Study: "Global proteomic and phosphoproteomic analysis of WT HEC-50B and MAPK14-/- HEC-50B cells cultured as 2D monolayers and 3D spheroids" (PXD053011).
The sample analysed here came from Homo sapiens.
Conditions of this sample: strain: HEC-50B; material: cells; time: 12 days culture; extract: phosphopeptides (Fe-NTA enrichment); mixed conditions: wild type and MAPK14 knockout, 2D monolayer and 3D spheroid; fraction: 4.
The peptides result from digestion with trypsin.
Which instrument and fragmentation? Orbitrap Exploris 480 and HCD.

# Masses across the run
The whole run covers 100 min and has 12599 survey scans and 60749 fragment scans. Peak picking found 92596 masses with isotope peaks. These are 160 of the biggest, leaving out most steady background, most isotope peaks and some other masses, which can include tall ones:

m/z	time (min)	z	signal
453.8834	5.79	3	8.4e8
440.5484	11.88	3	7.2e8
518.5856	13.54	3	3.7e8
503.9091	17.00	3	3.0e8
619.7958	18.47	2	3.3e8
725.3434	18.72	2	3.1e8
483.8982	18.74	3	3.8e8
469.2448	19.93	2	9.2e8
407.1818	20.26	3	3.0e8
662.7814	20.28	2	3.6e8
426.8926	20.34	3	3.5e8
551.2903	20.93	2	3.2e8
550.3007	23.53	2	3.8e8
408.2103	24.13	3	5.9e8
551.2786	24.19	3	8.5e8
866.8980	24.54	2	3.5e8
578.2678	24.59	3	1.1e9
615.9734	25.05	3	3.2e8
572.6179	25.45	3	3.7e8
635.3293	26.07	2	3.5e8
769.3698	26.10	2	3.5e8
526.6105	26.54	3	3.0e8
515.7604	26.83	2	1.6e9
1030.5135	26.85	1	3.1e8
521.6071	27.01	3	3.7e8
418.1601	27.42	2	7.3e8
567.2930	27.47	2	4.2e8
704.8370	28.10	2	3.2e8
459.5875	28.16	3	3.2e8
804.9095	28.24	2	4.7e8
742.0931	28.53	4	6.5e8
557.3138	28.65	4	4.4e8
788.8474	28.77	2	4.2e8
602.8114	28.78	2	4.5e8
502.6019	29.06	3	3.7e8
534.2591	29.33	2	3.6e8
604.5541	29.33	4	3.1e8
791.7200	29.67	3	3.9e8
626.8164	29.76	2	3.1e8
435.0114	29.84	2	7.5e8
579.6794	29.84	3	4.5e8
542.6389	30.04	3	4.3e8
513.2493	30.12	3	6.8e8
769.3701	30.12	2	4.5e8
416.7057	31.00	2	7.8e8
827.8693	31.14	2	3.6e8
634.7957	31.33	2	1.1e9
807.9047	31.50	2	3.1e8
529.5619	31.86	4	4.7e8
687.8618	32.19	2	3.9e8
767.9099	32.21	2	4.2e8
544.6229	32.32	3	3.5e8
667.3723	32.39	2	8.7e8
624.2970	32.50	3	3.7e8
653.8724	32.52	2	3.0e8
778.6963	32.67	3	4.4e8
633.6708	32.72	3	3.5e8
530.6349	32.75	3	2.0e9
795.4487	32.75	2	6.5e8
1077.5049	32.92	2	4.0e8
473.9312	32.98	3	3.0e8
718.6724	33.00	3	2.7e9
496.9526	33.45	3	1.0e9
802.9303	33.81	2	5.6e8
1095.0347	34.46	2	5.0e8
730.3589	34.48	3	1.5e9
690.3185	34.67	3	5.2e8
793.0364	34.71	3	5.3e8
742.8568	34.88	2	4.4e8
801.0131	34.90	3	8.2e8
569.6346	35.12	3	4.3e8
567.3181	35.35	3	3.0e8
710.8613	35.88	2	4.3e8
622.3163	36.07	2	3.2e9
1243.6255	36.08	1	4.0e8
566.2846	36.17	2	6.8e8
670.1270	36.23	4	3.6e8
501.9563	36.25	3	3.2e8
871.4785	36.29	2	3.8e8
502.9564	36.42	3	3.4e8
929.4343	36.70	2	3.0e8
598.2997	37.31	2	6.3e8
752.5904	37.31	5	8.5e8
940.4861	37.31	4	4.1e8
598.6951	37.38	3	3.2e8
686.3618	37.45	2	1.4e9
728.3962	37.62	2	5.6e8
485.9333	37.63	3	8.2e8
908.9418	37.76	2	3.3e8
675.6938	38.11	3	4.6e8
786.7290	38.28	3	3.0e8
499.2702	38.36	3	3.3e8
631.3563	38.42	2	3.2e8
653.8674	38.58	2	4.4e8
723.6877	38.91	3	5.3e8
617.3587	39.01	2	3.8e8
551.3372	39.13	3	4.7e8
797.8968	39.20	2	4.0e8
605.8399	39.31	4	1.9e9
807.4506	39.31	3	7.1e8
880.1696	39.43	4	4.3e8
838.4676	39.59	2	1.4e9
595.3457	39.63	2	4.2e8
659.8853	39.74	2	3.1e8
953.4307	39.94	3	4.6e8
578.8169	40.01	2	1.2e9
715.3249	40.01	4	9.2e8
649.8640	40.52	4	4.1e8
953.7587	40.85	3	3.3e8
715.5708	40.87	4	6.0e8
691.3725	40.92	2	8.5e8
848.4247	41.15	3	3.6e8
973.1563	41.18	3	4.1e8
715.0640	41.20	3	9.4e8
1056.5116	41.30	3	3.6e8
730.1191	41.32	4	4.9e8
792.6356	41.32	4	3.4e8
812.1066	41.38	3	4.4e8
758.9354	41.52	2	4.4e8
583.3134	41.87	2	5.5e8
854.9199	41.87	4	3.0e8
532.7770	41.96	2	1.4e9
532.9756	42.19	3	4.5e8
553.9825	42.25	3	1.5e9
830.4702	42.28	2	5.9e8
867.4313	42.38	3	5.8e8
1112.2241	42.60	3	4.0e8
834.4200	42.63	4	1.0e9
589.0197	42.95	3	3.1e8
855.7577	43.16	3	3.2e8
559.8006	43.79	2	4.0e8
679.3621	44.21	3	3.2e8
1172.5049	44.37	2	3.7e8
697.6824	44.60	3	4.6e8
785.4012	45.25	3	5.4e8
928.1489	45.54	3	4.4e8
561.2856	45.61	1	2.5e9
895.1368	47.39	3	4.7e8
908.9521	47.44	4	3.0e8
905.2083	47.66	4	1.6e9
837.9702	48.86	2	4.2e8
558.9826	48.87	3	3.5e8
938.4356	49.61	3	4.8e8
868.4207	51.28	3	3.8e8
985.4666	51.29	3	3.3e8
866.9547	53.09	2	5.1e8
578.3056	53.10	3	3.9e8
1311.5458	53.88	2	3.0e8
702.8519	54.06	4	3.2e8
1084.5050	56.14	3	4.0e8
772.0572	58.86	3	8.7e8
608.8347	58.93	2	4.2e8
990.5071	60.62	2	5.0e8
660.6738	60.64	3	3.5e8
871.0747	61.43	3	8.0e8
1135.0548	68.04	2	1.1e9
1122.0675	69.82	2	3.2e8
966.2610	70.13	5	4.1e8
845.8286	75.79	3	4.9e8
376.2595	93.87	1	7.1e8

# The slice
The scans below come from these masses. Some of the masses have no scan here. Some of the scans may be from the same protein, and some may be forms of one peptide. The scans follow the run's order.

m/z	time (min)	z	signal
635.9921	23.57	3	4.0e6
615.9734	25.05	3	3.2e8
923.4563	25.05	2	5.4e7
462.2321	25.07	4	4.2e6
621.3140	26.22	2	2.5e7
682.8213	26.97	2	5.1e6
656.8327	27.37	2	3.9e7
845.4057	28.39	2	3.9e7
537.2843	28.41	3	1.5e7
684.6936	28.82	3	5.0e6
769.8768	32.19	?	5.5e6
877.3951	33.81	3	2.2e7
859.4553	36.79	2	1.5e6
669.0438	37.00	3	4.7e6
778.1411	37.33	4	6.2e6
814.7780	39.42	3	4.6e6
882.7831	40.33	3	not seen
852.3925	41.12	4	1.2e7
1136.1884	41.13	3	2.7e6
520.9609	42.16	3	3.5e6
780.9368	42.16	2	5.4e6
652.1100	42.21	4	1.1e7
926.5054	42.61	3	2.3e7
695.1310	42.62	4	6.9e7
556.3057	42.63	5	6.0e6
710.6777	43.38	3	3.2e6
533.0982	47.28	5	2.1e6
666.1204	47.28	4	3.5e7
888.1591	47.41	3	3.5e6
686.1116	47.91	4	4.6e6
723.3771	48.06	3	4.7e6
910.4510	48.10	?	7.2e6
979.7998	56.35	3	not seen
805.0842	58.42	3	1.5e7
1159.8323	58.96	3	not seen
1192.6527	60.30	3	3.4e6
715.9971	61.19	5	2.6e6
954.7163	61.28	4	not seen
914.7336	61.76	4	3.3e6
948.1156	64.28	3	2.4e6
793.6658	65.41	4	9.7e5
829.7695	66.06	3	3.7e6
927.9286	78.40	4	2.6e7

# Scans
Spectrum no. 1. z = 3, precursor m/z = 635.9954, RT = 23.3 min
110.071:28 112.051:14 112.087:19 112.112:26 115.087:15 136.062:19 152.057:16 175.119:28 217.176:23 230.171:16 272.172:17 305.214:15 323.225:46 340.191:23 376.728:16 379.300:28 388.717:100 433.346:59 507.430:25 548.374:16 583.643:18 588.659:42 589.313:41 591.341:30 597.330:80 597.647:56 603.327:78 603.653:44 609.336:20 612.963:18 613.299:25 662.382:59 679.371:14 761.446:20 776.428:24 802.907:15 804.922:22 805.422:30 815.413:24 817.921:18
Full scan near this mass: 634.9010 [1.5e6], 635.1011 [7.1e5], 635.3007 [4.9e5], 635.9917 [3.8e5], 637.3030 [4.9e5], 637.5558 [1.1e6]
Peptide candidates: no reliable match

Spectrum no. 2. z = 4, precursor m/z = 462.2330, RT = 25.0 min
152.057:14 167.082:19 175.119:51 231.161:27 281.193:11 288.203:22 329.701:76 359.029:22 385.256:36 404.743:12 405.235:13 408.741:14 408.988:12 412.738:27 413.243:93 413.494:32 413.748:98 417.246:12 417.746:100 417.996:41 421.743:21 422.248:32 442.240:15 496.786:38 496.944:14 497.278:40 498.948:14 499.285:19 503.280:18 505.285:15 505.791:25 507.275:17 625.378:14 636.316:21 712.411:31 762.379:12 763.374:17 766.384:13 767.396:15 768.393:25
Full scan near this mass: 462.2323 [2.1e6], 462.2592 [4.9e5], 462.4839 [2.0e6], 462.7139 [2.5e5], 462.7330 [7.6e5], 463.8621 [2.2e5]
Peptide candidates:
* [TMTpro]-RQS[Phospho]PS[Phospho]PSTRPIR | good, 85%
* [TMTpro]-RQS[Phospho]PSPS[Phospho]TRPIR | speculative, 10%
From: Serine/arginine repetitive matrix protein 1 (SRRM1, Q8IYB3)
Assigned peaks (top candidate): 175.119 = y1, 231.161 = b1++, 288.203 = y2, 329.701 = b3-H3PO4++, 385.256 = y3, 404.743 = y7-H2O++, 405.235 = y7-NH3++, 413.748 = y7++, 442.240 = internal PSTR, 496.786 = y9-H3PO4++, 625.378 = y5-NH3, 712.411 = y6-NH3

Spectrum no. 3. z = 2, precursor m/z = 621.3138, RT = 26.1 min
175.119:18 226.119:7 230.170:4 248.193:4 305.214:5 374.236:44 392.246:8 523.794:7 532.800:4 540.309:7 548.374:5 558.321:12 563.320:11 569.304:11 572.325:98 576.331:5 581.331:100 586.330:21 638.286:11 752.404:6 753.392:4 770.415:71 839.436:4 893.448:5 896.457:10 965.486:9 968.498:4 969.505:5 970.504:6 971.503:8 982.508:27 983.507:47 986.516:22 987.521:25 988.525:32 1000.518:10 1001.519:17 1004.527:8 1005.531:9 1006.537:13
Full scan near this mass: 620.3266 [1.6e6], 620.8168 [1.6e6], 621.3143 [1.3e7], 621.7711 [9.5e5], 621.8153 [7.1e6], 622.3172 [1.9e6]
Peptide candidates:
* [TMTpro]-S[Phospho]PSPQSVR | fair, 80%
* none of these | speculative, 20%
From: Serine/arginine repetitive matrix protein 1 (SRRM1, Q8IYB3), if the peptide is right
Assigned peaks: 175.119 = y1, 305.214 = intact tag, 558.321 = b3-H3PO4, 569.304 = y5-NH3, 572.325 = prec-H3PO4++, 586.330 = y5, 638.286 = b3-H2O, 752.404 = y7-H2O, 753.392 = y7-NH3, 770.415 = y7

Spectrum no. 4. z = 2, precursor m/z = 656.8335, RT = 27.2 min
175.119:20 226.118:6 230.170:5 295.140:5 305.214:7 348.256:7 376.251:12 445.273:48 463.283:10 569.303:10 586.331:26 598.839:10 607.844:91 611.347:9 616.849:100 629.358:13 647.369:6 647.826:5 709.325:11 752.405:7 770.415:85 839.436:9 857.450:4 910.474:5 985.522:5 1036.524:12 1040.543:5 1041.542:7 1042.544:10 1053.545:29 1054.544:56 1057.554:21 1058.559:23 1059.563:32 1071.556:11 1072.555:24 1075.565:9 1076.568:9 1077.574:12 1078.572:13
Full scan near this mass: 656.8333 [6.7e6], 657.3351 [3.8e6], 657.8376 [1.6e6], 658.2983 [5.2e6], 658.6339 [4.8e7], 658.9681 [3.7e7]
Peptide candidates:
* [TMTpro]-AS[Phospho]PSPQSVR | firm, 98%
From: Serine/arginine repetitive matrix protein 1 (SRRM1, Q8IYB3)
Assigned peaks: 175.119 = y1, 226.118 = internal PQ, 305.214 = intact tag, 348.256 = a1, 376.251 = b1, 445.273 = b2-H3PO4, 569.303 = y5-NH3, 586.331 = y5, 607.844 = prec-H3PO4++, 629.358 = b4-H3PO4, 647.826 = prec-H2O++, 709.325 = b4-H2O, 752.405 = y7-H2O, 770.415 = y7, 839.436 = y8-H3PO4

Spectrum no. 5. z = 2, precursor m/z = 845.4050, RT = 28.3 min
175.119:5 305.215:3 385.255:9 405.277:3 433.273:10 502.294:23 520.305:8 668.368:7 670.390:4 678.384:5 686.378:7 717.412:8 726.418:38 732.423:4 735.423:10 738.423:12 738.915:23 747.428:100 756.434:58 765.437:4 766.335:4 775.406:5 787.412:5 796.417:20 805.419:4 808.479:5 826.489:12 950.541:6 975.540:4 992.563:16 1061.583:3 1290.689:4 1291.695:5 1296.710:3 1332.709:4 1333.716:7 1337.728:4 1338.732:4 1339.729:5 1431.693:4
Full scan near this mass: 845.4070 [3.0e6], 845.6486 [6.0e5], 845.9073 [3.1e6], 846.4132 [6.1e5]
Peptide candidates:
* [TMTpro]-QS[Phospho]PS[Phospho]PSTRPIR | tentative, 45%
* [TMTpro]-QSPS[Phospho]PS[Phospho]TRPIR | speculative, 20%
* [TMTpro]-QS[Phospho]PSPS[Phospho]TRPIR | speculative, 15%
* [TMTpro]-QSPS[Phospho]PST[Phospho]RPIR | speculative, 10%
From: Serine/arginine repetitive matrix protein 1 (SRRM1, Q8IYB3)
Assigned peaks (top candidate): 175.119 = y1, 305.215 = intact tag, 385.255 = y3, 405.277 = a1, 433.273 = b1, 502.294 = b2-H3PO4, 766.335 = b4-H3PO4, 796.417 = prec-H3PO4++, 808.479 = y7-H2O, 826.489 = y7, 992.563 = y9-H3PO4

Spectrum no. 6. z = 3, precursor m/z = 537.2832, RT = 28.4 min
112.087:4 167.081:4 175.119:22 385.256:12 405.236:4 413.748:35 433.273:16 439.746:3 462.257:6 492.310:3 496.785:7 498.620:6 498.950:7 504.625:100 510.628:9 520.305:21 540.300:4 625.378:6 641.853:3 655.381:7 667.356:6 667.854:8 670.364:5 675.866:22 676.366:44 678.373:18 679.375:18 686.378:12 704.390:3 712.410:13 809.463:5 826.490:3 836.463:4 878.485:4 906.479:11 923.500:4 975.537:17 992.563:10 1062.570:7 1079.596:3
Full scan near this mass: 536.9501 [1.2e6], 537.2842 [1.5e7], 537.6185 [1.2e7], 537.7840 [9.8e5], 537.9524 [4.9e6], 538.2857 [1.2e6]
Relative to scan 2, this peptide measures about 236.08 Da lighter. Recurring here: that scan's y1, y3 and y7++.
Peptide candidates:
* [TMTpro]-QSPS[Phospho]PSTRPIR | firm, 99%
From: Serine/arginine repetitive matrix protein 1 (SRRM1, Q8IYB3)
Assigned peaks: 112.087 = imm(R-NH3), 175.119 = y1, 385.256 = y3, 405.236 = y7-NH3++, 413.748 = y7++, 433.273 = b1, 492.310 = a2, 496.785 = y9-H3PO4++, 504.625 = prec-H3PO4+++, 520.305 = b2, 540.300 = y10-H3PO4++, 625.378 = y5-NH3, 686.378 = b4-H3PO4, 712.410 = y6-NH3, 809.463 = y7-NH3, 826.490 = y7, 992.563 = y9-H3PO4, 1079.596 = y10-H3PO4

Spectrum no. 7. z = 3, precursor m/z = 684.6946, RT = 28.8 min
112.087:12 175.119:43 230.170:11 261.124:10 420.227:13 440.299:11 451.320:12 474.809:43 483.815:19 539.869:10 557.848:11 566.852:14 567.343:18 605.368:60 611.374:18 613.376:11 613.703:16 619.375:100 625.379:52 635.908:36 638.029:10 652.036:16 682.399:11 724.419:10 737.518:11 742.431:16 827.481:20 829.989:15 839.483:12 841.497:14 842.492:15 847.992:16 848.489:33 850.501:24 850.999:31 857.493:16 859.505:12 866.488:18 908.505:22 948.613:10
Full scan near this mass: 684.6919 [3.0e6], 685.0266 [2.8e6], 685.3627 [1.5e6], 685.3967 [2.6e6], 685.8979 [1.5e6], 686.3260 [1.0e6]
Peptide candidates:
* [TMTpro]-K[TMTpro]AAS[Phospho]PS[Phospho]PQSVRR | tentative, 55%
* [TMTpro]-K[TMTpro]AAS[Phospho]PSPQS[Phospho]VRR | speculative, 30%
* none of these | speculative, 15%
From: Serine/arginine repetitive matrix protein 1 (SRRM1, Q8IYB3)
Assigned peaks (top candidate): 112.087 = imm(R-NH3), 175.119 = y1, 440.299 = b3++, 474.809 = b4-H3PO4++, 652.036 = prec-H3PO4+++, 724.419 = y6-H2O, 737.518 = b1, 742.431 = y6, 908.505 = y8-H3PO4, 948.613 = b4-H3PO4

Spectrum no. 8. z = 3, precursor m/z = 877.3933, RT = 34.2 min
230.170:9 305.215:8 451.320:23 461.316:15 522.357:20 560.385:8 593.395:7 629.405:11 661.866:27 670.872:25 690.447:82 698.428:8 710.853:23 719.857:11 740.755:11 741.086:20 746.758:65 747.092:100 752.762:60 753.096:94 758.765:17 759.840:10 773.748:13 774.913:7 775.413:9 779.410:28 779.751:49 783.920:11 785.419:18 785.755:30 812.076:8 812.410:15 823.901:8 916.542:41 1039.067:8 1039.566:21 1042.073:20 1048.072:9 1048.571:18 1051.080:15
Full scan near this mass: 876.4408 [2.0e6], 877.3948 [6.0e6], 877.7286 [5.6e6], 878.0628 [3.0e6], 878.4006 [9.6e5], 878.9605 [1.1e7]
Peptide candidates:
* [TMTpro]-RVS[Phospho]S[Phospho]S[Phospho]RSVSGS[Phospho]PEPAAK[TMTpro] | speculative, 15%
* [TMTpro]-RVS[Phospho]S[Phospho]SRS[Phospho]VSGS[Phospho]PEPAAK[TMTpro] | speculative, 10%
* [TMTpro]-RVS[Phospho]SS[Phospho]RS[Phospho]VSGS[Phospho]PEPAAK[TMTpro] | speculative, 10%
* [TMTpro]-RVS[Phospho]SS[Phospho]RSVS[Phospho]GS[Phospho]PEPAAK[TMTpro] | speculative, 10%
* none of these | tentative, 55%
From: Serine/arginine repetitive matrix protein 1 (SRRM1, Q8IYB3), if the peptide is right
Assigned peaks (top candidate): 305.215 = intact tag, 451.320 = y1, 461.316 = b1, 522.357 = y2, 560.385 = b2, 593.395 = y3, 629.405 = b3-H3PO4, 690.447 = y4, 916.542 = y6

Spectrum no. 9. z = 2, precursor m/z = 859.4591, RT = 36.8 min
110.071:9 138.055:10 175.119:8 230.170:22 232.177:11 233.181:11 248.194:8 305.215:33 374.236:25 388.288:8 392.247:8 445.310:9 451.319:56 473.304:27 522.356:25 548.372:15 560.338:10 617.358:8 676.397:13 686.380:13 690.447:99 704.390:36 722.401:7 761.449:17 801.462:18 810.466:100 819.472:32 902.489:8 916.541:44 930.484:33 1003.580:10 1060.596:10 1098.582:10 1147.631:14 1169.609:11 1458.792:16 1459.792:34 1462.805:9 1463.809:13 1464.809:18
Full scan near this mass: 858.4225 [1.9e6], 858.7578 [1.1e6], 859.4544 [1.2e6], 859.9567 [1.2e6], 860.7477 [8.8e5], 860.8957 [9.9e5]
Peptide candidates:
* [TMTpro]-S[Phospho]VSGSPEPAAK[TMTpro] | good, 95%
* [TMTpro]-SVS[Phospho]GSPEPAAK[TMTpro] | speculative, 5%
From: Serine/arginine repetitive matrix protein 1 (SRRM1, Q8IYB3)
Assigned peaks (top candidate): 305.215 = intact tag, 451.319 = y1, 473.304 = b2-H3PO4, 522.356 = y2, 560.338 = b3-H3PO4, 617.358 = b4-H3PO4, 690.447 = y4, 704.390 = b5-H3PO4, 810.466 = prec-H3PO4++, 916.541 = y6, 930.484 = b7-H3PO4, 1003.580 = y7, 1060.596 = y8, 1098.582 = b9-H3PO4, 1147.631 = y9, 1169.609 = b10-H3PO4

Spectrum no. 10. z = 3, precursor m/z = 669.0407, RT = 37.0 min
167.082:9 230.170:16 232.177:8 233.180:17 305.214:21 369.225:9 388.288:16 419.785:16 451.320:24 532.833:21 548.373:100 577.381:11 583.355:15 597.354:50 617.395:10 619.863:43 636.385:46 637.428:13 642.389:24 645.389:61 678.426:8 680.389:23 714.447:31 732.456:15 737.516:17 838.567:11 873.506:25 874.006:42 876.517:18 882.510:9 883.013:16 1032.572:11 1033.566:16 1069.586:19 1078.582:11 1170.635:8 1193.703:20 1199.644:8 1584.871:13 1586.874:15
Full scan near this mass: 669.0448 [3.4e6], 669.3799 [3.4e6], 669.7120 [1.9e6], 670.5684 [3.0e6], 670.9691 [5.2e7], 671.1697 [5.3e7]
Peptide candidates:
* [TMTpro]-K[TMTpro]TPEEPS[Phospho]PK[TMTpro] | good, 90%
From: GDP-fucose transporter 1 (SLC35C1, Q96A29)
Assigned peaks: 305.214 = intact tag, 419.785 = b2++, 451.320 = y1, 532.833 = b4++, 548.373 = y2, 597.354 = b5++, 617.395 = y3-H3PO4, 636.385 = prec-H3PO4+++, 680.389 = b7-H3PO4++, 714.447 = y4-H3PO4, 737.516 = b1, 838.567 = b2, 1069.586 = y7-H3PO4, 1170.635 = y8-H3PO4, 1193.703 = b5

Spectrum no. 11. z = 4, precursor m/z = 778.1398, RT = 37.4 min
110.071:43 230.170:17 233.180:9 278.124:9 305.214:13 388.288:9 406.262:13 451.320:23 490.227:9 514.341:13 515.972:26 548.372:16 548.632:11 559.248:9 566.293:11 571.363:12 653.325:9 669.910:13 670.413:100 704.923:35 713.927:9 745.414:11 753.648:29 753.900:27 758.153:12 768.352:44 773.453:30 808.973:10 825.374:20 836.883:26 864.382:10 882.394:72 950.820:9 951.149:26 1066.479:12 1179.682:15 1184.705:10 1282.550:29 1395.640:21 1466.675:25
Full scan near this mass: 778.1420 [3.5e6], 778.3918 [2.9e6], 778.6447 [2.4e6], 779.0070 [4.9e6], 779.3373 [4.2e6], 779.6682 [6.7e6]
Peptide candidates:
* [TMTpro]-TC[Carbamidomethyl]SDGGPSSELAHS[Phospho]PTNSGK[TMTpro]K[TMTpro] | firm, 99%
From: Inactive tyrosine-protein kinase PRAG1 (PRAG1, Q86YV5)
Assigned peaks: 110.071 = imm(H), 305.214 = intact tag, 406.262 = b1, 451.320 = y1, 514.341 = y4++, 548.632 = y9+++, 566.293 = b2, 571.363 = y5++, 653.325 = b3, 670.413 = y7++, 704.923 = y8-H3PO4++, 753.648 = prec-H3PO4++++, 753.900 = prec-H3PO4++++ iso1, 768.352 = b4, 773.453 = y9-H3PO4++, 808.973 = y10-H3PO4++, 825.374 = b5, 836.883 = b14-H3PO4++, 864.382 = b6-H2O, 882.394 = b6, 1066.479 = b8, 1282.550 = b10, 1395.640 = b11, 1466.675 = b12

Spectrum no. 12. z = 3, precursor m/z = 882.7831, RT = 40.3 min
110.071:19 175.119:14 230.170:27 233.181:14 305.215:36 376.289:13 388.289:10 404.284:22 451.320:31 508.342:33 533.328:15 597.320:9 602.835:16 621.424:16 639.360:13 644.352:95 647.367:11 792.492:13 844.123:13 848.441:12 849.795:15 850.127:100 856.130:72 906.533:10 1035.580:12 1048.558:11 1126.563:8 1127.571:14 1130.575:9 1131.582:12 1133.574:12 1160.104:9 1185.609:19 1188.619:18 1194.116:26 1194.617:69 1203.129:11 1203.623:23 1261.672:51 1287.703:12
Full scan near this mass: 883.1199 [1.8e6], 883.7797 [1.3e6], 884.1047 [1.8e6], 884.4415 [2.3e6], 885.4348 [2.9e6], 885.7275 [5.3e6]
Peptide candidates:
* [TMTpro]-VENSNTVRT[Phospho]PEENGNLGK[TMTpro] | firm, 99%
From: Zinc finger MYM-type protein 3 (ZMYM3, Q14202)
Assigned peaks: 305.215 = intact tag, 376.289 = a1, 404.284 = b1, 451.320 = y1, 508.342 = y2, 533.328 = b2, 602.835 = b8++, 621.424 = y3, 644.352 = b9-H3PO4++, 647.367 = b3, 792.492 = y5, 848.441 = b5, 850.127 = prec-H3PO4+++, 906.533 = y6, 1035.580 = y7, 1048.558 = b7, 1261.672 = y9, 1287.703 = b9-H3PO4

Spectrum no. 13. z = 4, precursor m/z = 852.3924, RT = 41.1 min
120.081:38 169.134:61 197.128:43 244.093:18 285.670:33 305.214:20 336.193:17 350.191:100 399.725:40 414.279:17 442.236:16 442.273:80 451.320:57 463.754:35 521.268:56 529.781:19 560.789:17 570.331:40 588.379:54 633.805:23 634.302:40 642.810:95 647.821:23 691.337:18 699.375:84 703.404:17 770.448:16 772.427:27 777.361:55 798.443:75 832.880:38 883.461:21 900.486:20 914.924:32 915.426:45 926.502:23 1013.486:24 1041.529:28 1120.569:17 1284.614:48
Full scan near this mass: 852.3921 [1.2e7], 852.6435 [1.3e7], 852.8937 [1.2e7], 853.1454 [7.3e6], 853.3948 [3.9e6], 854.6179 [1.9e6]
Peptide candidates:
* [TMTpro]-HQEVQDQDPVFQGSDSSGYQS[Phospho]DHK[TMTpro] | firm, 99%
From: DNA-directed RNA polymerase I subunit RPA43 (POLR1F, Q3B726)
Assigned peaks: 120.081 = imm(F), 169.134 = internal PV-CO, 197.128 = internal PV, 244.093 = internal QD, 285.670 = b2++, 305.214 = intact tag, 350.191 = b3++, 399.725 = b4++, 414.279 = a1, 442.273 = b1, 451.320 = y1, 463.754 = b5++, 521.268 = b6++, 560.789 = y7-H3PO4++, 570.331 = b2, 588.379 = y2, 633.805 = b8-H2O++, 634.302 = b8-NH3++, 642.810 = b8++, 647.821 = y9-H3PO4++, 691.337 = b9++, 699.375 = b3, 703.404 = y3, 770.448 = a4, 772.427 = y4-H3PO4, 777.361 = y12-H3PO4++, 798.443 = b4, 900.486 = y5-H3PO4, 914.924 = y14-H3PO4++, 915.426 = y14-H3PO4++ iso1, 926.502 = b5, 1041.529 = b6, 1120.569 = y7-H3PO4, 1284.614 = b8

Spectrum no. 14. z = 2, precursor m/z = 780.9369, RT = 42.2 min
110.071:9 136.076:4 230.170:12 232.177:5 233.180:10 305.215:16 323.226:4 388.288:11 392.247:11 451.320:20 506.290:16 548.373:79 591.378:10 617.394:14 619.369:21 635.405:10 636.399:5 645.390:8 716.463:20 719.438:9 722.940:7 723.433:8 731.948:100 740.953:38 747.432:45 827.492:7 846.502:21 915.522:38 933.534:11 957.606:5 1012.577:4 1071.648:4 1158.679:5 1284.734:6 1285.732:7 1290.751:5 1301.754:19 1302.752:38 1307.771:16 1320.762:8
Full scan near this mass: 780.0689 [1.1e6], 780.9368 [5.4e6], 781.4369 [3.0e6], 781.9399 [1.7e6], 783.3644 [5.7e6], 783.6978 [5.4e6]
Peptide candidates:
* [TMTpro]-SNLQVS[Phospho]PK[TMTpro] | firm, 99%
From: Phosphatidylinositol 4-phosphate 3-kinase C2 domain-containing subunit alpha (PIK3C2A, O00443)
Assigned peaks: 305.215 = intact tag, 392.247 = b1, 451.320 = y1, 506.290 = b2, 548.373 = y2, 591.378 = a3, 617.394 = y3-H3PO4, 619.369 = b3, 716.463 = y4-H3PO4, 719.438 = a4, 731.948 = prec-H3PO4++, 747.432 = b4, 846.502 = b5, 915.522 = b6-H3PO4, 957.606 = y6-H3PO4, 1012.577 = b7-H3PO4, 1071.648 = y7-H3PO4

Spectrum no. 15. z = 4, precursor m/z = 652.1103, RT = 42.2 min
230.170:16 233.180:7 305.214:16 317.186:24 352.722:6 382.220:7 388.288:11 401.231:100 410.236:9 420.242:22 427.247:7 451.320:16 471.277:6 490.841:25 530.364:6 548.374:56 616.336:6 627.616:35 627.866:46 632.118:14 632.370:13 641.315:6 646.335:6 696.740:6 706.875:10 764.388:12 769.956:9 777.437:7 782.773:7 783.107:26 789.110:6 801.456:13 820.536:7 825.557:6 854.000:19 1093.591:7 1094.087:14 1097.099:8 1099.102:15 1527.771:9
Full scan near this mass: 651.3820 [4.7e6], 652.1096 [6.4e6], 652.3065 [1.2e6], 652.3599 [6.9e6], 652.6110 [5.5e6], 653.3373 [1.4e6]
Peptide candidates:
* [TMTpro]-DGRVS[Phospho]PAGGTLDDK[TMTpro]PK[TMTpro] | firm, 99%
From: HMG box transcription factor BBX (BBX, Q8WY36)
Assigned peaks: 305.214 = intact tag, 317.186 = b3++, 401.231 = b5-H3PO4++, 420.242 = b1, 451.320 = y1, 490.841 = y3++, 530.364 = y2-H2O, 548.374 = y2, 616.336 = b3-NH3, 627.616 = prec-H3PO4++++, 627.866 = prec-H3PO4++++ iso1, 706.875 = b12-H3PO4++, 764.388 = b13-H3PO4++, 769.956 = y9++, 801.456 = b5-H3PO4, 854.000 = y11++, 1093.591 = y15++, 1094.087 = y15++ iso1, 1527.771 = b13-H3PO4

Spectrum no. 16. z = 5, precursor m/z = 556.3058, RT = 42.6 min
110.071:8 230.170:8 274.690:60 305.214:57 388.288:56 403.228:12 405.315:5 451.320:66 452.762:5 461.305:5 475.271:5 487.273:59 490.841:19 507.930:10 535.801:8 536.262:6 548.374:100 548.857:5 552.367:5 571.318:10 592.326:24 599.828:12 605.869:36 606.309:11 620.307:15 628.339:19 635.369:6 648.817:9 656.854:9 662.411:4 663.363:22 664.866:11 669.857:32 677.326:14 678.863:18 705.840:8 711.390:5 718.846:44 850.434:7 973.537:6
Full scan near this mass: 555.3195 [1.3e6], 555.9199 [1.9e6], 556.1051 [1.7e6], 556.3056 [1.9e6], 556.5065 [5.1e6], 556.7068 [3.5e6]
Against scan 15, this peptide measures about 172.08 Da heavier. Recurring here: that scan's y1, y2 and y3++. Shifted by that mass, divided by the ion's charge: scan 15's b1 to 592.326 (b3 here), b3++ to 403.228 (b5++ here).
Peptide candidates:
* [TMTpro]-TADGRVS[Phospho]PAGGTLDDK[TMTpro]PK[TMTpro] | firm, 99%
From: HMG box transcription factor BBX (BBX, Q8WY36)
Assigned peaks: 274.690 = y2++, 305.214 = intact tag, 403.228 = b5++, 451.320 = y1, 452.762 = b6++, 487.273 = b7-H3PO4++, 490.841 = y3++, 535.801 = b8-H3PO4++, 536.262 = b7++, 548.374 = y2, 571.318 = b9-H3PO4++, 592.326 = b3, 599.828 = b10-H3PO4++, 605.869 = y5++, 620.307 = b9++, 628.339 = b11-H3PO4++, 648.817 = b10++, 662.411 = y6++, 663.363 = internal DDK[TMTpro], 677.326 = b11++, 678.863 = b12-H3PO4++, 718.846 = b12-H2O++, 850.434 = b15-H3PO4++, 973.537 = b7-H3PO4

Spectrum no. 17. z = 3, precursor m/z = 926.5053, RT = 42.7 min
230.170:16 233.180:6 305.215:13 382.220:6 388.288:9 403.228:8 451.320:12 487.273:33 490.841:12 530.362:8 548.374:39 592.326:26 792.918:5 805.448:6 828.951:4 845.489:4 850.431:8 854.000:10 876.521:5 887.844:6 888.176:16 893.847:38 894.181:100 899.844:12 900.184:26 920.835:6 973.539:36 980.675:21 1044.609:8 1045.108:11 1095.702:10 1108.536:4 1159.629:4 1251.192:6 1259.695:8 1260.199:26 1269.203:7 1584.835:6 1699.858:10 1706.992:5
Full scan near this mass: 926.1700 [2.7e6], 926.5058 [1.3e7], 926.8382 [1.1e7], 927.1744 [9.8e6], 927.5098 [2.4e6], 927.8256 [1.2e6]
Same neutral mass as scan 16, at another charge and at about the same time. Shared peaks include scan 16's b3, b5++, y1, y2 and y3++.
Peptide candidates:
* [TMTpro]-TADGRVS[Phospho]PAGGTLDDK[TMTpro]PK[TMTpro] | good, 90%
From: HMG box transcription factor BBX (BBX, Q8WY36)
Assigned peaks: 305.215 = intact tag, 403.228 = b5++, 451.320 = y1, 487.273 = b7-H3PO4++, 490.841 = y3++, 530.362 = y2-H2O, 548.374 = y2, 592.326 = b3, 792.918 = b14-H3PO4++, 805.448 = b5, 845.489 = y11-NH3++, 850.431 = b15-H3PO4++, 854.000 = y11++, 893.847 = prec-H3PO4+++, 894.181 = prec-H3PO4+++ iso1, 920.835 = prec-NH3+++, 973.539 = b7-H3PO4, 980.675 = y3, 1044.609 = y15-H3PO4++, 1045.108 = y15-H3PO4++ iso1, 1095.702 = y4, 1584.835 = b14-H3PO4, 1699.858 = b15-H3PO4, 1706.992 = y11

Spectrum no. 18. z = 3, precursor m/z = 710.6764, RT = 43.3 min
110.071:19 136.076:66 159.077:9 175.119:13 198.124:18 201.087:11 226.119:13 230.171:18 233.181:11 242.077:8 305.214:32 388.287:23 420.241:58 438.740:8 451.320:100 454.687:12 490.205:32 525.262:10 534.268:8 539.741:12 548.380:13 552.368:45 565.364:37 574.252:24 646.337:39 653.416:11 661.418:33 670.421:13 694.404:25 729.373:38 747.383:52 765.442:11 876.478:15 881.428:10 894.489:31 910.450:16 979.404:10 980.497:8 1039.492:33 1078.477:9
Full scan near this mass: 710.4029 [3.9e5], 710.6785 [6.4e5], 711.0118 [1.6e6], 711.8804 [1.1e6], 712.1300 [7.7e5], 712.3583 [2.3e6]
Peptide candidates:
* [TMTpro]-DPETYEVDS[Phospho]GTTK[TMTpro] | good, 95%
From: DNA-directed RNA polymerase I subunit RPA43 (POLR1F, Q3B726)
Assigned peaks: 136.076 = imm(Y), 159.077 = internal GT, 305.214 = intact tag, 420.241 = b1, 451.320 = y1, 552.368 = y2, 646.337 = b3, 653.416 = y3, 729.373 = b4-H2O, 747.383 = b4, 894.489 = y6-H3PO4, 910.450 = b5, 1039.492 = b6

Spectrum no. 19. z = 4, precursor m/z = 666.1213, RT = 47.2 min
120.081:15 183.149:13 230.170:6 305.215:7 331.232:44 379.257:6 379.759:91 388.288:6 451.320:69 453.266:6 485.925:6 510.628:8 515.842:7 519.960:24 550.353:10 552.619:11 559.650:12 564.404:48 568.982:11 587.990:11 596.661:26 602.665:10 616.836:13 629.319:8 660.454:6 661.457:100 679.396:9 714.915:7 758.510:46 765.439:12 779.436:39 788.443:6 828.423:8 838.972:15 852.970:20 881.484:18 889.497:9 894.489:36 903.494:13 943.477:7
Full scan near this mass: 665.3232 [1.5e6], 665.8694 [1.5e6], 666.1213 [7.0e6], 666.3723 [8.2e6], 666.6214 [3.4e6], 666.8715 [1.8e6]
Peptide candidates:
* [TMTpro]-RK[TMTpro]HS[Phospho]EEAEFTPPLK[TMTpro] | firm, 99%
From: DNA-directed RNA polymerase I subunit RPA43 (POLR1F, Q3B726)
Assigned peaks: 120.081 = imm(F), 305.215 = intact tag, 331.232 = y3++, 379.759 = y4++, 451.320 = y1, 485.925 = b6+++, 515.842 = b3++, 550.353 = b4-H3PO4++, 552.619 = b8+++, 564.404 = y2, 661.457 = y3, 679.396 = b6-H3PO4++, 714.915 = b7-H3PO4++, 758.510 = y4, 779.436 = b8-H3PO4++, 828.423 = b8++, 852.970 = b9-H3PO4++, 903.494 = b10-H3PO4++, 943.477 = b10-H2O++

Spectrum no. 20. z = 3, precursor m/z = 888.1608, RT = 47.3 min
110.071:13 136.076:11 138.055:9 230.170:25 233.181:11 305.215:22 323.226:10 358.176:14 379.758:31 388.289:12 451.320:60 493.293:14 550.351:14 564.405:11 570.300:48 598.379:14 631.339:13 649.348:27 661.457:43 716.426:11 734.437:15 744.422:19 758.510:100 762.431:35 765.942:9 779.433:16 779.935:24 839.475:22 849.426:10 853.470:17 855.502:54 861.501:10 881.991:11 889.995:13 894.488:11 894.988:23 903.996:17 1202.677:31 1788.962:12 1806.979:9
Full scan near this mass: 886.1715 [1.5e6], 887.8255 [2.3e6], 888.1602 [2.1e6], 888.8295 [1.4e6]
Peptide candidates:
* [TMTpro]-RK[TMTpro]HS[Phospho]EEAEFTPPLK[TMTpro] picked at isotope +1 | good, 90%
From: DNA-directed RNA polymerase I subunit RPA43 (POLR1F, Q3B726)
Assigned peaks: 110.071 = imm(H), 305.215 = intact tag, 379.758 = y4++, 451.320 = y1, 550.351 = b4-H3PO4++, 564.405 = y2, 661.457 = y3, 758.510 = y4, 779.433 = b8-H3PO4++, 779.935 = b8-H3PO4++ iso1

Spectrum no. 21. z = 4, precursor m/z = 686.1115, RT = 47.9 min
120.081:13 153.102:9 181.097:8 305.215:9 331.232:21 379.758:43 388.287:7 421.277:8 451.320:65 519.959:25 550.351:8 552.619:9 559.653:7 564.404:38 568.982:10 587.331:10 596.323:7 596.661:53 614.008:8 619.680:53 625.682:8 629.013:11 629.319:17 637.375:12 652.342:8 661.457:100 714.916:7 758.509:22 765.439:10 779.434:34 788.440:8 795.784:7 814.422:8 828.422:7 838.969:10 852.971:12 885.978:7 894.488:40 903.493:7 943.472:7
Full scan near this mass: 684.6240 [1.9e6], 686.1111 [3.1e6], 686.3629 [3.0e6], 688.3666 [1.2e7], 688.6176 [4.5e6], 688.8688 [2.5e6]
Against scan 19, the neutral mass is about 79.96 Da heavier. The peaks in common include that scan's b8++, b8+++, y1, y2, y3, y3++, y4 and y4++.
Peptide candidates:
* [TMTpro]-RK[TMTpro]HS[Phospho]EEAEFT[Phospho]PPLK[TMTpro] | firm, 99%
From: DNA-directed RNA polymerase I subunit RPA43 (POLR1F, Q3B726)
Assigned peaks: 120.081 = imm(F), 305.215 = intact tag, 331.232 = y3++, 379.758 = y4++, 421.277 = y5-H3PO4++, 451.320 = y1, 550.351 = b4-H3PO4++, 552.619 = b8+++, 564.404 = y2, 661.457 = y3, 714.916 = b7-H3PO4++, 758.509 = y4, 779.434 = b8-H3PO4++, 828.422 = b8++, 852.971 = b9-H3PO4++, 943.472 = b10-H3PO4++

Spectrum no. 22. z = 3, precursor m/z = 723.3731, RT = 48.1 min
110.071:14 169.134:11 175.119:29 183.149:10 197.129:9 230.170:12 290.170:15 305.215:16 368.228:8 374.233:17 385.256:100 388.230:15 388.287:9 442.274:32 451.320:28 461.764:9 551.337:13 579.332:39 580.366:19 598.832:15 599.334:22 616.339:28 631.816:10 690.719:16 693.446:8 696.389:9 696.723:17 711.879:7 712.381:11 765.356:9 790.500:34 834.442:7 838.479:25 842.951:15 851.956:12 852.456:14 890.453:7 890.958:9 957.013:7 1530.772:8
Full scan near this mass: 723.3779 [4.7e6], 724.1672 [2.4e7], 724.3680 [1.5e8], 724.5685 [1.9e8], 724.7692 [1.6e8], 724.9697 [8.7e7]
Peptide candidates:
* [TMTpro]-HHPVFSSS[Phospho]DPLEK[TMTpro] | tentative, 40%
* [TMTpro]-HHPVFSS[Phospho]SDPLEK[TMTpro] | speculative, 30%
* [TMTpro]-HHPVFS[Phospho]SSDPLEK[TMTpro] | speculative, 25%
From: Inactive tyrosine-protein kinase PRAG1 (PRAG1, Q86YV5)
Assigned peaks (top candidate): 110.071 = imm(H), 290.170 = b2++, 305.215 = intact tag, 388.230 = b4++, 442.274 = b1, 451.320 = y1, 461.764 = b5++, 551.337 = a2, 579.332 = b2, 580.366 = y2, 690.719 = prec-H3PO4+++, 693.446 = y3, 790.500 = y4

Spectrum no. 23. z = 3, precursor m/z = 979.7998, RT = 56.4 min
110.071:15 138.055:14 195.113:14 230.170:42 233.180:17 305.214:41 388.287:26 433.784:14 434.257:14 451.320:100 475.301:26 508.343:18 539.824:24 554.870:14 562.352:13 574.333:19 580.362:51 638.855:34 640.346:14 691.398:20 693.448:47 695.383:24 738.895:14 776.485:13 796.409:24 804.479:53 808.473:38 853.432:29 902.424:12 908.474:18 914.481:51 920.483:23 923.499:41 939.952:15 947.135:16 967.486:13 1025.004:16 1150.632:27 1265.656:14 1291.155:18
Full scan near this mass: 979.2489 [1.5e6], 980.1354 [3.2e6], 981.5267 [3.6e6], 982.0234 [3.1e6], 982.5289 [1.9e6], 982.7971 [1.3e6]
Peptide candidates:
* [TMTpro]-K[TMTpro]ET[Phospho]ES[Phospho]EAEDNLDDLEK[TMTpro] | firm, 99%
From: Serine/arginine repetitive matrix protein 1 (SRRM1, Q8IYB3)
Assigned peaks: 305.214 = intact tag, 433.784 = b2++, 451.320 = y1, 475.301 = b3-H3PO4++, 539.824 = b4-H3PO4++, 562.352 = y2-H2O, 580.362 = y2, 693.448 = y3, 808.473 = y4, 902.424 = b10-H3PO4++, 923.499 = y5, 947.135 = prec-H3PO4+++, 1150.632 = y7, 1265.656 = y8

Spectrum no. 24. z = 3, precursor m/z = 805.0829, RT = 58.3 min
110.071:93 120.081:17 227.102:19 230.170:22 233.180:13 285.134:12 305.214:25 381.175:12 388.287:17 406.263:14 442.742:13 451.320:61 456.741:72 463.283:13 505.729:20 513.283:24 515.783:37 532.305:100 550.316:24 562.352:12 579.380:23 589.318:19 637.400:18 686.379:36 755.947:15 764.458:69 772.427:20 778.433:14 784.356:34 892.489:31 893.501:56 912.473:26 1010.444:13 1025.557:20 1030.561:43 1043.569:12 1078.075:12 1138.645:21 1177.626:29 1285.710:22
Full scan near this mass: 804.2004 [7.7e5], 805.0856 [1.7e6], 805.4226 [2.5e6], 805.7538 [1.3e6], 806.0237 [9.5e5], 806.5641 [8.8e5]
Peptide candidates:
* [TMTpro]-TGS[Phospho]PGPELLFHEGQQK[TMTpro] | firm, 99%
From: Zinc finger MYM-type protein 3 (ZMYM3, Q14202)
Assigned peaks: 110.071 = imm(H), 120.081 = imm(F), 227.102 = internal PE, 285.134 = internal FH, 305.214 = intact tag, 381.175 = internal PGPE, 406.263 = b1, 451.320 = y1, 463.283 = b2, 515.783 = y6++, 532.305 = b3-H3PO4, 562.352 = y2-NH3, 579.380 = y2, 589.318 = y7++, 686.379 = b5-H3PO4, 764.458 = y4, 772.427 = prec-H3PO4+++, 784.356 = b5, 892.489 = y13++, 893.501 = y5, 912.473 = b7-H3PO4, 1010.444 = b7, 1025.557 = b8-H3PO4, 1030.561 = y6, 1138.645 = b9-H3PO4, 1177.626 = y7, 1285.710 = b10-H3PO4

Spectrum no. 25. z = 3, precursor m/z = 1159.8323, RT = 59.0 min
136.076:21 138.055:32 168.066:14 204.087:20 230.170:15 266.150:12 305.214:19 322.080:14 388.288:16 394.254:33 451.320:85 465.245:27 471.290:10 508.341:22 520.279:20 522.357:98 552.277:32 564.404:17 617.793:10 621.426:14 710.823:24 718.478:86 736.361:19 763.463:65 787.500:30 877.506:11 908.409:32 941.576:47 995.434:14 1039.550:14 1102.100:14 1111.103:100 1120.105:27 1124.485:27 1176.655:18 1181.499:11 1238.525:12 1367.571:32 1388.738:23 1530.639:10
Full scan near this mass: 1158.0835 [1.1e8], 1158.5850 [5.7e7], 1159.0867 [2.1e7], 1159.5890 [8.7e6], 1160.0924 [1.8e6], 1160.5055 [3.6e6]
Peptide candidates:
* [TMTpro]-C[Carbamidomethyl]SPSGDSEGGEYC[Carbamidomethyl]SILDC[Carbamidomethyl]C[Carbamidomethyl]PGS[Phospho]PVAK[TMTpro] | firm, 99%
From: Inactive tyrosine-protein kinase PRAG1 (PRAG1, Q86YV5)
Assigned peaks: 136.076 = imm(Y), 305.214 = intact tag, 322.080 = internal PGS[Phospho], 394.254 = y5-H3PO4++, 451.320 = y1, 465.245 = b1, 471.290 = y7-H3PO4++, 520.279 = y7++, 522.357 = y2, 552.277 = b2, 621.426 = y3, 718.478 = y4, 736.361 = b4, 787.500 = y5-H3PO4, 908.409 = b6, 941.576 = y7-H3PO4, 995.434 = b7, 1039.550 = y7, 1124.485 = b8, 1181.499 = b9, 1238.525 = b10, 1367.571 = b11, 1530.639 = b12

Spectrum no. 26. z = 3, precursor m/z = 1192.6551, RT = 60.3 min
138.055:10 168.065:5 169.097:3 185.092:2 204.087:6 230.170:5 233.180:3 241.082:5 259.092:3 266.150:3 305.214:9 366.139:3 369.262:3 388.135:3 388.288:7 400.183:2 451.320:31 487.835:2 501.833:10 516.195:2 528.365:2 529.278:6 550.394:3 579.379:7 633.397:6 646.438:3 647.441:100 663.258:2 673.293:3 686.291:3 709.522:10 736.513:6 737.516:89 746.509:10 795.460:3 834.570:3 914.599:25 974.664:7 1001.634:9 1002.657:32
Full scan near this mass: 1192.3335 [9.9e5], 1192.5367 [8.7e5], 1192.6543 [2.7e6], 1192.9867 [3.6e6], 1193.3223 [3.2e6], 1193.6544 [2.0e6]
Peptide candidates:
* [TMTpro]-K[TMTpro]PPAPPS[Phospho]PVQSQSPSTNWSPAVPVK[TMTpro] | fair, 75%
* [TMTpro]-K[TMTpro]PPAPPSPVQSQS[Phospho]PSTNWSPAVPVK[TMTpro] | speculative, 5%
* none of these | speculative, 20%
From: Serine/arginine repetitive matrix protein 1 (SRRM1, Q8IYB3)
Assigned peaks (top candidate): 169.097 = internal PA, 185.092 = internal SP, 266.150 = internal PPA, 305.214 = intact tag, 369.262 = b1++, 400.183 = internal SQSP, 451.320 = y1, 501.833 = b4++, 633.397 = b7-H3PO4++, 647.441 = y3, 673.293 = internal PSTNWS, 686.291 = internal PPS[Phospho]PVQ, 709.522 = a1, 737.516 = b1, 746.509 = y4, 834.570 = b2, 914.599 = y6, 974.664 = a4, 1001.634 = y7, 1002.657 = b4

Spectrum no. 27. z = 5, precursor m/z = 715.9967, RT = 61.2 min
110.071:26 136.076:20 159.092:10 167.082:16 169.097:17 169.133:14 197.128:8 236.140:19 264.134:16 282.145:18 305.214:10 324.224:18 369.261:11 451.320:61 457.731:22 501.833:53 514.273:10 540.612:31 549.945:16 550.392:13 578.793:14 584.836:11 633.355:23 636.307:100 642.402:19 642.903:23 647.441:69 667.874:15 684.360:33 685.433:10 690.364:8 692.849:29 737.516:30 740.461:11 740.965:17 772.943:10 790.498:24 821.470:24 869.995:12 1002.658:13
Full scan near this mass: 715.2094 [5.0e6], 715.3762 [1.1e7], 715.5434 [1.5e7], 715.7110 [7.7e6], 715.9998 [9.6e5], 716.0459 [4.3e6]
Peptide candidates:
* [TMTpro]-K[TMTpro]PPAPPSPVQSQSPSTNWS[Phospho]PAVPVK[TMTpro] | tentative, 40%
* [TMTpro]-K[TMTpro]PPAPPSPVQSQS[Phospho]PSTNWSPAVPVK[TMTpro] | speculative, 30%
* [TMTpro]-K[TMTpro]PPAPPSPVQS[Phospho]QSPSTNWSPAVPVK[TMTpro] | speculative, 5%
* [TMTpro]-K[TMTpro]PPAPPSPVQSQSPS[Phospho]TNWSPAVPVK[TMTpro] | speculative, 5%
* none of these | speculative, 20%
From: Serine/arginine repetitive matrix protein 1 (SRRM1, Q8IYB3)
Assigned peaks (top candidate): 159.092 = imm(W), 264.134 = internal PPS-H2O, 282.145 = internal PPS, 305.214 = intact tag, 324.224 = y3++, 369.261 = b1++, 451.320 = y1, 501.833 = b4++, 550.392 = y2, 642.402 = b7++, 642.903 = b7++ iso1, 647.441 = y3, 737.516 = b1, 740.461 = b9++, 740.965 = b9++ iso1, 1002.658 = b4

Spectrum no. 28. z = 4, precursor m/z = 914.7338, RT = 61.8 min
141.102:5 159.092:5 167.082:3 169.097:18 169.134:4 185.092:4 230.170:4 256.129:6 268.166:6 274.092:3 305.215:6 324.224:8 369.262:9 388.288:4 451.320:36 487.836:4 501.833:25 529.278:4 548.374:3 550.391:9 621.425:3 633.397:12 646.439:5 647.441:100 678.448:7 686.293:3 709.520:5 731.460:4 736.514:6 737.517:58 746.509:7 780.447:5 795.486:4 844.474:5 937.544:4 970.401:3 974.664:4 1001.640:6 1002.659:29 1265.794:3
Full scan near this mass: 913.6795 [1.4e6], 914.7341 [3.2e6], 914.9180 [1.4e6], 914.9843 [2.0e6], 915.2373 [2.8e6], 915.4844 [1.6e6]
Peptide candidates:
* [TMTpro]-K[TMTpro]PPAPPS[Phospho]PVQSQS[Phospho]PSTNWSPAVPVK[TMTpro] | tentative, 60%
* [TMTpro]-K[TMTpro]PPAPPS[Phospho]PVQSQSPS[Phospho]TNWSPAVPVK[TMTpro] | speculative, 10%
* [TMTpro]-K[TMTpro]PPAPPS[Phospho]PVQSQSPSTNWS[Phospho]PAVPVK[TMTpro] | speculative, 5%
* [TMTpro]-K[TMTpro]PPAPPS[Phospho]PVQSQSPST[Phospho]NWSPAVPVK[TMTpro] | speculative, 5%
* none of these | speculative, 20%
From: Serine/arginine repetitive matrix protein 1 (SRRM1, Q8IYB3)
Assigned peaks (top candidate): 141.102 = internal PA-CO, 159.092 = imm(W), 167.082 = internal PS-H2O, 169.097 = internal PA, 185.092 = internal PS, 256.129 = internal SPA, 268.166 = internal PAV, 305.215 = intact tag, 324.224 = y3++, 369.262 = b1++, 451.320 = y1, 501.833 = b4++, 550.391 = y2, 633.397 = b7-H3PO4++, 647.441 = y3, 686.293 = internal PPS[Phospho]PVQ, 709.520 = a1, 731.460 = b9-H3PO4++, 737.517 = b1, 746.509 = y4, 780.447 = b9++, 795.486 = b10-H3PO4++, 844.474 = b10++, 974.664 = a4, 1001.640 = y7, 1002.659 = b4, 1265.794 = b7-H3PO4

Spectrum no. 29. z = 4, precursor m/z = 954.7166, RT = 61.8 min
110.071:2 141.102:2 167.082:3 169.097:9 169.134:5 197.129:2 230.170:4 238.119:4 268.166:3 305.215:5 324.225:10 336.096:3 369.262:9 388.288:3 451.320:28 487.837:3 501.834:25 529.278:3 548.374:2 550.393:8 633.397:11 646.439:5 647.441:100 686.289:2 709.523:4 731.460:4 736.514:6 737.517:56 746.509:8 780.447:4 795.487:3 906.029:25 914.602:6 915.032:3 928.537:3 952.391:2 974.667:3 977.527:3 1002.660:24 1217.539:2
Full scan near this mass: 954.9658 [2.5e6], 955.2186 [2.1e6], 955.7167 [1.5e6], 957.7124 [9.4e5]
Peptide candidates:
* [TMTpro]-K[TMTpro]PPAPPS[Phospho]PVQSQS[Phospho]PS[Phospho]TNWS[Phospho]PAVPVK[TMTpro] | speculative, 30%
* [TMTpro]-K[TMTpro]PPAPPS[Phospho]PVQS[Phospho]QS[Phospho]PSTNWS[Phospho]PAVPVK[TMTpro] | speculative, 20%
* [TMTpro]-K[TMTpro]PPAPPS[Phospho]PVQSQS[Phospho]PST[Phospho]NWS[Phospho]PAVPVK[TMTpro] | speculative, 15%
* [TMTpro]-K[TMTpro]PPAPPS[Phospho]PVQS[Phospho]QSPS[Phospho]TNWS[Phospho]PAVPVK[TMTpro] | speculative, 5%
* none of these | speculative, 30%
From: Serine/arginine repetitive matrix protein 1 (SRRM1, Q8IYB3), if the peptide is right
Assigned peaks (top candidate): 141.102 = internal PA-CO, 169.097 = internal PA, 169.134 = internal PV-CO, 197.129 = internal PV, 268.166 = internal PAV, 305.215 = intact tag, 324.225 = y3++, 336.096 = internal S[Phospho]PA, 369.262 = b1++, 451.320 = y1, 501.834 = b4++, 550.393 = y2, 633.397 = b7-H3PO4++, 647.441 = y3, 686.289 = internal PPS[Phospho]PVQ, 709.523 = a1, 731.460 = b9-H3PO4++, 737.517 = b1, 746.509 = y4, 780.447 = b9++, 795.487 = b10-H3PO4++, 914.602 = y6, 974.667 = a4, 1002.660 = b4

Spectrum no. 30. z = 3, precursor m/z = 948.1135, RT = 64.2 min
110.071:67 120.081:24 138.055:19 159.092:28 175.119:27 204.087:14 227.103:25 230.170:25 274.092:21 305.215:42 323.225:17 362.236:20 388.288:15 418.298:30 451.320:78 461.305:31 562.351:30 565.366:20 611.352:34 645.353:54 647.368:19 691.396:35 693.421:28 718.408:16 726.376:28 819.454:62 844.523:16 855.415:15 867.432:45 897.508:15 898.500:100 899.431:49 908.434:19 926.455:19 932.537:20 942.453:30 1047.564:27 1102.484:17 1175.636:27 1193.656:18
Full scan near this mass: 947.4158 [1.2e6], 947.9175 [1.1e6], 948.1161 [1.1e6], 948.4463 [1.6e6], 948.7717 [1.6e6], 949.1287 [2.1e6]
Peptide candidates:
* [TMTpro]-GVTEQLDGSTWDFC[Carbamidomethyl]SEDC[Carbamidomethyl]K[TMTpro] | firm, 99%
From: Zinc finger MYM-type protein 3 (ZMYM3, Q14202)
Assigned peaks: 120.081 = imm(F), 159.092 = imm(W), 305.215 = intact tag, 362.236 = b1, 451.320 = y1, 461.305 = b2, 562.351 = b3, 611.352 = y2, 691.396 = b4, 726.376 = y3, 819.454 = b5, 855.415 = y4, 932.537 = b6, 942.453 = y5, 1047.564 = b7, 1102.484 = y6

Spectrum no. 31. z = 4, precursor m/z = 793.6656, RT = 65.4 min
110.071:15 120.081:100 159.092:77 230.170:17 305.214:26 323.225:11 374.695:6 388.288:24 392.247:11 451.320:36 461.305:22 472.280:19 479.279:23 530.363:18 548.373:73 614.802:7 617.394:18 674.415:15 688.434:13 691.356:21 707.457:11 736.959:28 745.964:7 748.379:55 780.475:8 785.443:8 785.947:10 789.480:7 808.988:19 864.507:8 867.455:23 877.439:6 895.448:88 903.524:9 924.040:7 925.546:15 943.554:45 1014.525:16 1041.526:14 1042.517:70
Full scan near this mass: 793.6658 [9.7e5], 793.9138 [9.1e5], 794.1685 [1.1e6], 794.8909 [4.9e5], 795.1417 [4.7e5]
Peptide candidates:
* [TMTpro]-SSPDGFFWTQGSPK[TMTpro]PGTAS[Phospho]PK[TMTpro] | firm, 99%
From: Inactive tyrosine-protein kinase PRAG1 (PRAG1, Q86YV5)
Assigned peaks: 120.081 = imm(F), 159.092 = imm(W), 305.214 = intact tag, 392.247 = b1, 451.320 = y1, 472.280 = y7-H3PO4++, 479.279 = b2, 530.363 = y2-H2O, 548.373 = y2, 617.394 = y3-H3PO4, 674.415 = internal GSPK[TMTpro], 688.434 = y4-H3PO4, 691.356 = b4, 736.959 = y9-H3PO4++, 748.379 = b5, 780.475 = y10-H3PO4++, 785.947 = y9++, 789.480 = y5-H3PO4, 808.988 = y11-H3PO4++, 867.455 = a6, 877.439 = b6-H2O, 895.448 = b6, 943.554 = y7-H3PO4, 1014.525 = a7, 1041.526 = y7, 1042.517 = b7

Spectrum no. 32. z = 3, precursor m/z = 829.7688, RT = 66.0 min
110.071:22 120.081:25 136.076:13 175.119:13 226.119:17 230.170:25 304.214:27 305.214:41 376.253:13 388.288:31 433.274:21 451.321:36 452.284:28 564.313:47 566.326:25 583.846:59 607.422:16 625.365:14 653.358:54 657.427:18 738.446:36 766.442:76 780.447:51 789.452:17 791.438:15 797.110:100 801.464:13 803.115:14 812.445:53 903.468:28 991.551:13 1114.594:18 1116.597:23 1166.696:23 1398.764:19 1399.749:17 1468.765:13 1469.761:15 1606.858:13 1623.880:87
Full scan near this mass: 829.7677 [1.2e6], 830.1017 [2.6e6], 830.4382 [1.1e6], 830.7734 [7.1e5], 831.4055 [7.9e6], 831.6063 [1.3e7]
Peptide candidates:
* [TMTpro]-FNSLPQYS[Phospho]PVTFDRK[TMTpro] | firm, 99%
From: HMG box transcription factor BBX (BBX, Q8WY36)
Assigned peaks: 120.081 = imm(F), 136.076 = imm(Y), 226.119 = internal PQ, 304.214 = y2++, 305.214 = intact tag, 451.321 = y1, 452.284 = b1, 566.326 = b2, 583.846 = y7++, 607.422 = y2, 625.365 = a3, 653.358 = b3, 738.446 = a4, 766.442 = b4, 797.110 = prec-H3PO4+++, 812.445 = y11-H3PO4++, 991.551 = b6, 1166.696 = y7, 1398.764 = y9-H3PO4, 1623.880 = y11-H3PO4

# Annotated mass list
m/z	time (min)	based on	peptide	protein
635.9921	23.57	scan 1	unassigned	-
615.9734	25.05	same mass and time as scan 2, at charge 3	[TMTpro]-RQS[Phospho]PS[Phospho]PSTRPIR (site uncertain)	SRRM1
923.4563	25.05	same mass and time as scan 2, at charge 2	[TMTpro]-RQS[Phospho]PS[Phospho]PSTRPIR (site uncertain)	SRRM1
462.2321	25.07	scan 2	[TMTpro]-RQS[Phospho]PS[Phospho]PSTRPIR (site uncertain)	SRRM1
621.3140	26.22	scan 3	[TMTpro]-S[Phospho]PSPQSVR (uncertain)	SRRM1, if the peptide is right
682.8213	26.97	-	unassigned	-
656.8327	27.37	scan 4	[TMTpro]-AS[Phospho]PSPQSVR	SRRM1
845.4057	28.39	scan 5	[TMTpro]-QS[Phospho]PS[Phospho]PSTRPIR (site uncertain)	SRRM1
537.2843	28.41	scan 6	[TMTpro]-QSPS[Phospho]PSTRPIR	SRRM1
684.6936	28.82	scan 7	[TMTpro]-K[TMTpro]AAS[Phospho]PS[Phospho]PQSVRR (site uncertain)	SRRM1
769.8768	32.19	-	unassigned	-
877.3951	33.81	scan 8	[TMTpro]-RVS[Phospho]S[Phospho]S[Phospho]RSVSGS[Phospho]PEPAAK[TMTpro] (only a guess)	SRRM1, if the peptide is right
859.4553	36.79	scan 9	[TMTpro]-S[Phospho]VSGSPEPAAK[TMTpro] (site uncertain)	SRRM1
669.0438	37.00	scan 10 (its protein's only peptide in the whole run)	[TMTpro]-K[TMTpro]TPEEPS[Phospho]PK[TMTpro]	SLC35C1 (rests on one peptide)
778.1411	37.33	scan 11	[TMTpro]-TC[Carbamidomethyl]SDGGPSSELAHS[Phospho]PTNSGK[TMTpro]K[TMTpro]	PRAG1
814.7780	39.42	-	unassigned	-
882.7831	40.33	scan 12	[TMTpro]-VENSNTVRT[Phospho]PEENGNLGK[TMTpro]	ZMYM3
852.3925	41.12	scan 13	[TMTpro]-HQEVQDQDPVFQGSDSSGYQS[Phospho]DHK[TMTpro]	POLR1F
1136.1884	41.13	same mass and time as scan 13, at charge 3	[TMTpro]-HQEVQDQDPVFQGSDSSGYQS[Phospho]DHK[TMTpro]	POLR1F
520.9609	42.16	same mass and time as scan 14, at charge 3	[TMTpro]-SNLQVS[Phospho]PK[TMTpro]	PIK3C2A
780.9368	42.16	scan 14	[TMTpro]-SNLQVS[Phospho]PK[TMTpro]	PIK3C2A
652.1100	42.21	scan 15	[TMTpro]-DGRVS[Phospho]PAGGTLDDK[TMTpro]PK[TMTpro]	BBX
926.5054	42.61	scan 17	[TMTpro]-TADGRVS[Phospho]PAGGTLDDK[TMTpro]PK[TMTpro]	BBX
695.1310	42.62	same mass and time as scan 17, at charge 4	[TMTpro]-TADGRVS[Phospho]PAGGTLDDK[TMTpro]PK[TMTpro]	BBX
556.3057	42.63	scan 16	[TMTpro]-TADGRVS[Phospho]PAGGTLDDK[TMTpro]PK[TMTpro]	BBX
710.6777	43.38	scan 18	[TMTpro]-DPETYEVDS[Phospho]GTTK[TMTpro]	POLR1F
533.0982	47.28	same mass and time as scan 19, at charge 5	[TMTpro]-RK[TMTpro]HS[Phospho]EEAEFTPPLK[TMTpro]	POLR1F
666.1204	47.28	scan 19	[TMTpro]-RK[TMTpro]HS[Phospho]EEAEFTPPLK[TMTpro]	POLR1F
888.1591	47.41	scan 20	[TMTpro]-RK[TMTpro]HS[Phospho]EEAEFTPPLK[TMTpro] picked at isotope +1	POLR1F
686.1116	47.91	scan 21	[TMTpro]-RK[TMTpro]HS[Phospho]EEAEFT[Phospho]PPLK[TMTpro]	POLR1F
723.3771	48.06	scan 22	[TMTpro]-HHPVFSSS[Phospho]DPLEK[TMTpro] (site uncertain)	PRAG1
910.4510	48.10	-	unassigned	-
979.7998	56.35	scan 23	[TMTpro]-K[TMTpro]ET[Phospho]ES[Phospho]EAEDNLDDLEK[TMTpro]	SRRM1
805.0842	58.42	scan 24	[TMTpro]-TGS[Phospho]PGPELLFHEGQQK[TMTpro]	ZMYM3
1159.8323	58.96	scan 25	[TMTpro]-C[Carbamidomethyl]SPSGDSEGGEYC[Carbamidomethyl]SILDC[Carbamidomethyl]C[Carbamidomethyl]PGS[Phospho]PVAK[TMTpro]	PRAG1
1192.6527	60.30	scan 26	[TMTpro]-K[TMTpro]PPAPPS[Phospho]PVQSQSPSTNWSPAVPVK[TMTpro] (site uncertain)	SRRM1
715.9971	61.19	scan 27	[TMTpro]-K[TMTpro]PPAPPSPVQSQSPSTNWS[Phospho]PAVPVK[TMTpro] (site uncertain)	SRRM1
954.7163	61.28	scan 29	[TMTpro]-K[TMTpro]PPAPPS[Phospho]PVQSQS[Phospho]PS[Phospho]TNWS[Phospho]PAVPVK[TMTpro] (only a guess)	SRRM1, if the peptide is right
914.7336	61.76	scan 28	[TMTpro]-K[TMTpro]PPAPPS[Phospho]PVQSQS[Phospho]PSTNWSPAVPVK[TMTpro] (site uncertain)	SRRM1
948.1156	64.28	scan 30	[TMTpro]-GVTEQLDGSTWDFC[Carbamidomethyl]SEDC[Carbamidomethyl]K[TMTpro]	ZMYM3
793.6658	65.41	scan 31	[TMTpro]-SSPDGFFWTQGSPK[TMTpro]PGTAS[Phospho]PK[TMTpro]	PRAG1
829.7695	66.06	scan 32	[TMTpro]-FNSLPQYS[Phospho]PVTFDRK[TMTpro]	BBX
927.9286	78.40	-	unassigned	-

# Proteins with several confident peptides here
- Scans 2, 4, 5, 6, 7, 9, 23, 26, 27 and 28: 7 peptides of Serine/arginine repetitive matrix protein 1 (SRRM1, Q8IYB3). These scans cover residues 711-722, 735-746, 752-787 and 870-885 of its 904 residues. Scans 3, 8 and 29 may belong here too.
- Scans 11, 22, 25 and 31: 4 peptides of Inactive tyrosine-protein kinase PRAG1 (PRAG1, Q86YV5). These scans cover residues 242-267, 769-789, 826-846 and 872-884 of its 1406 residues.
- Scans 12, 24 and 30: 3 peptides of Zinc finger MYM-type protein 3 (ZMYM3, Q14202). These scans cover residues 462-477, 689-707 and 787-804 of its 1370 residues.
- Scans 13, 18, 19, 20 and 21: 3 peptides of DNA-directed RNA polymerase I subunit RPA43 (POLR1F, Q3B726). These scans cover residues 234-246, 284-307 and 313-326 of its 338 residues.
- Scans 15, 16, 17 and 32: 3 peptides of HMG box transcription factor BBX (BBX, Q8WY36). These scans cover residues 697-711 and 838-855 of its 941 residues.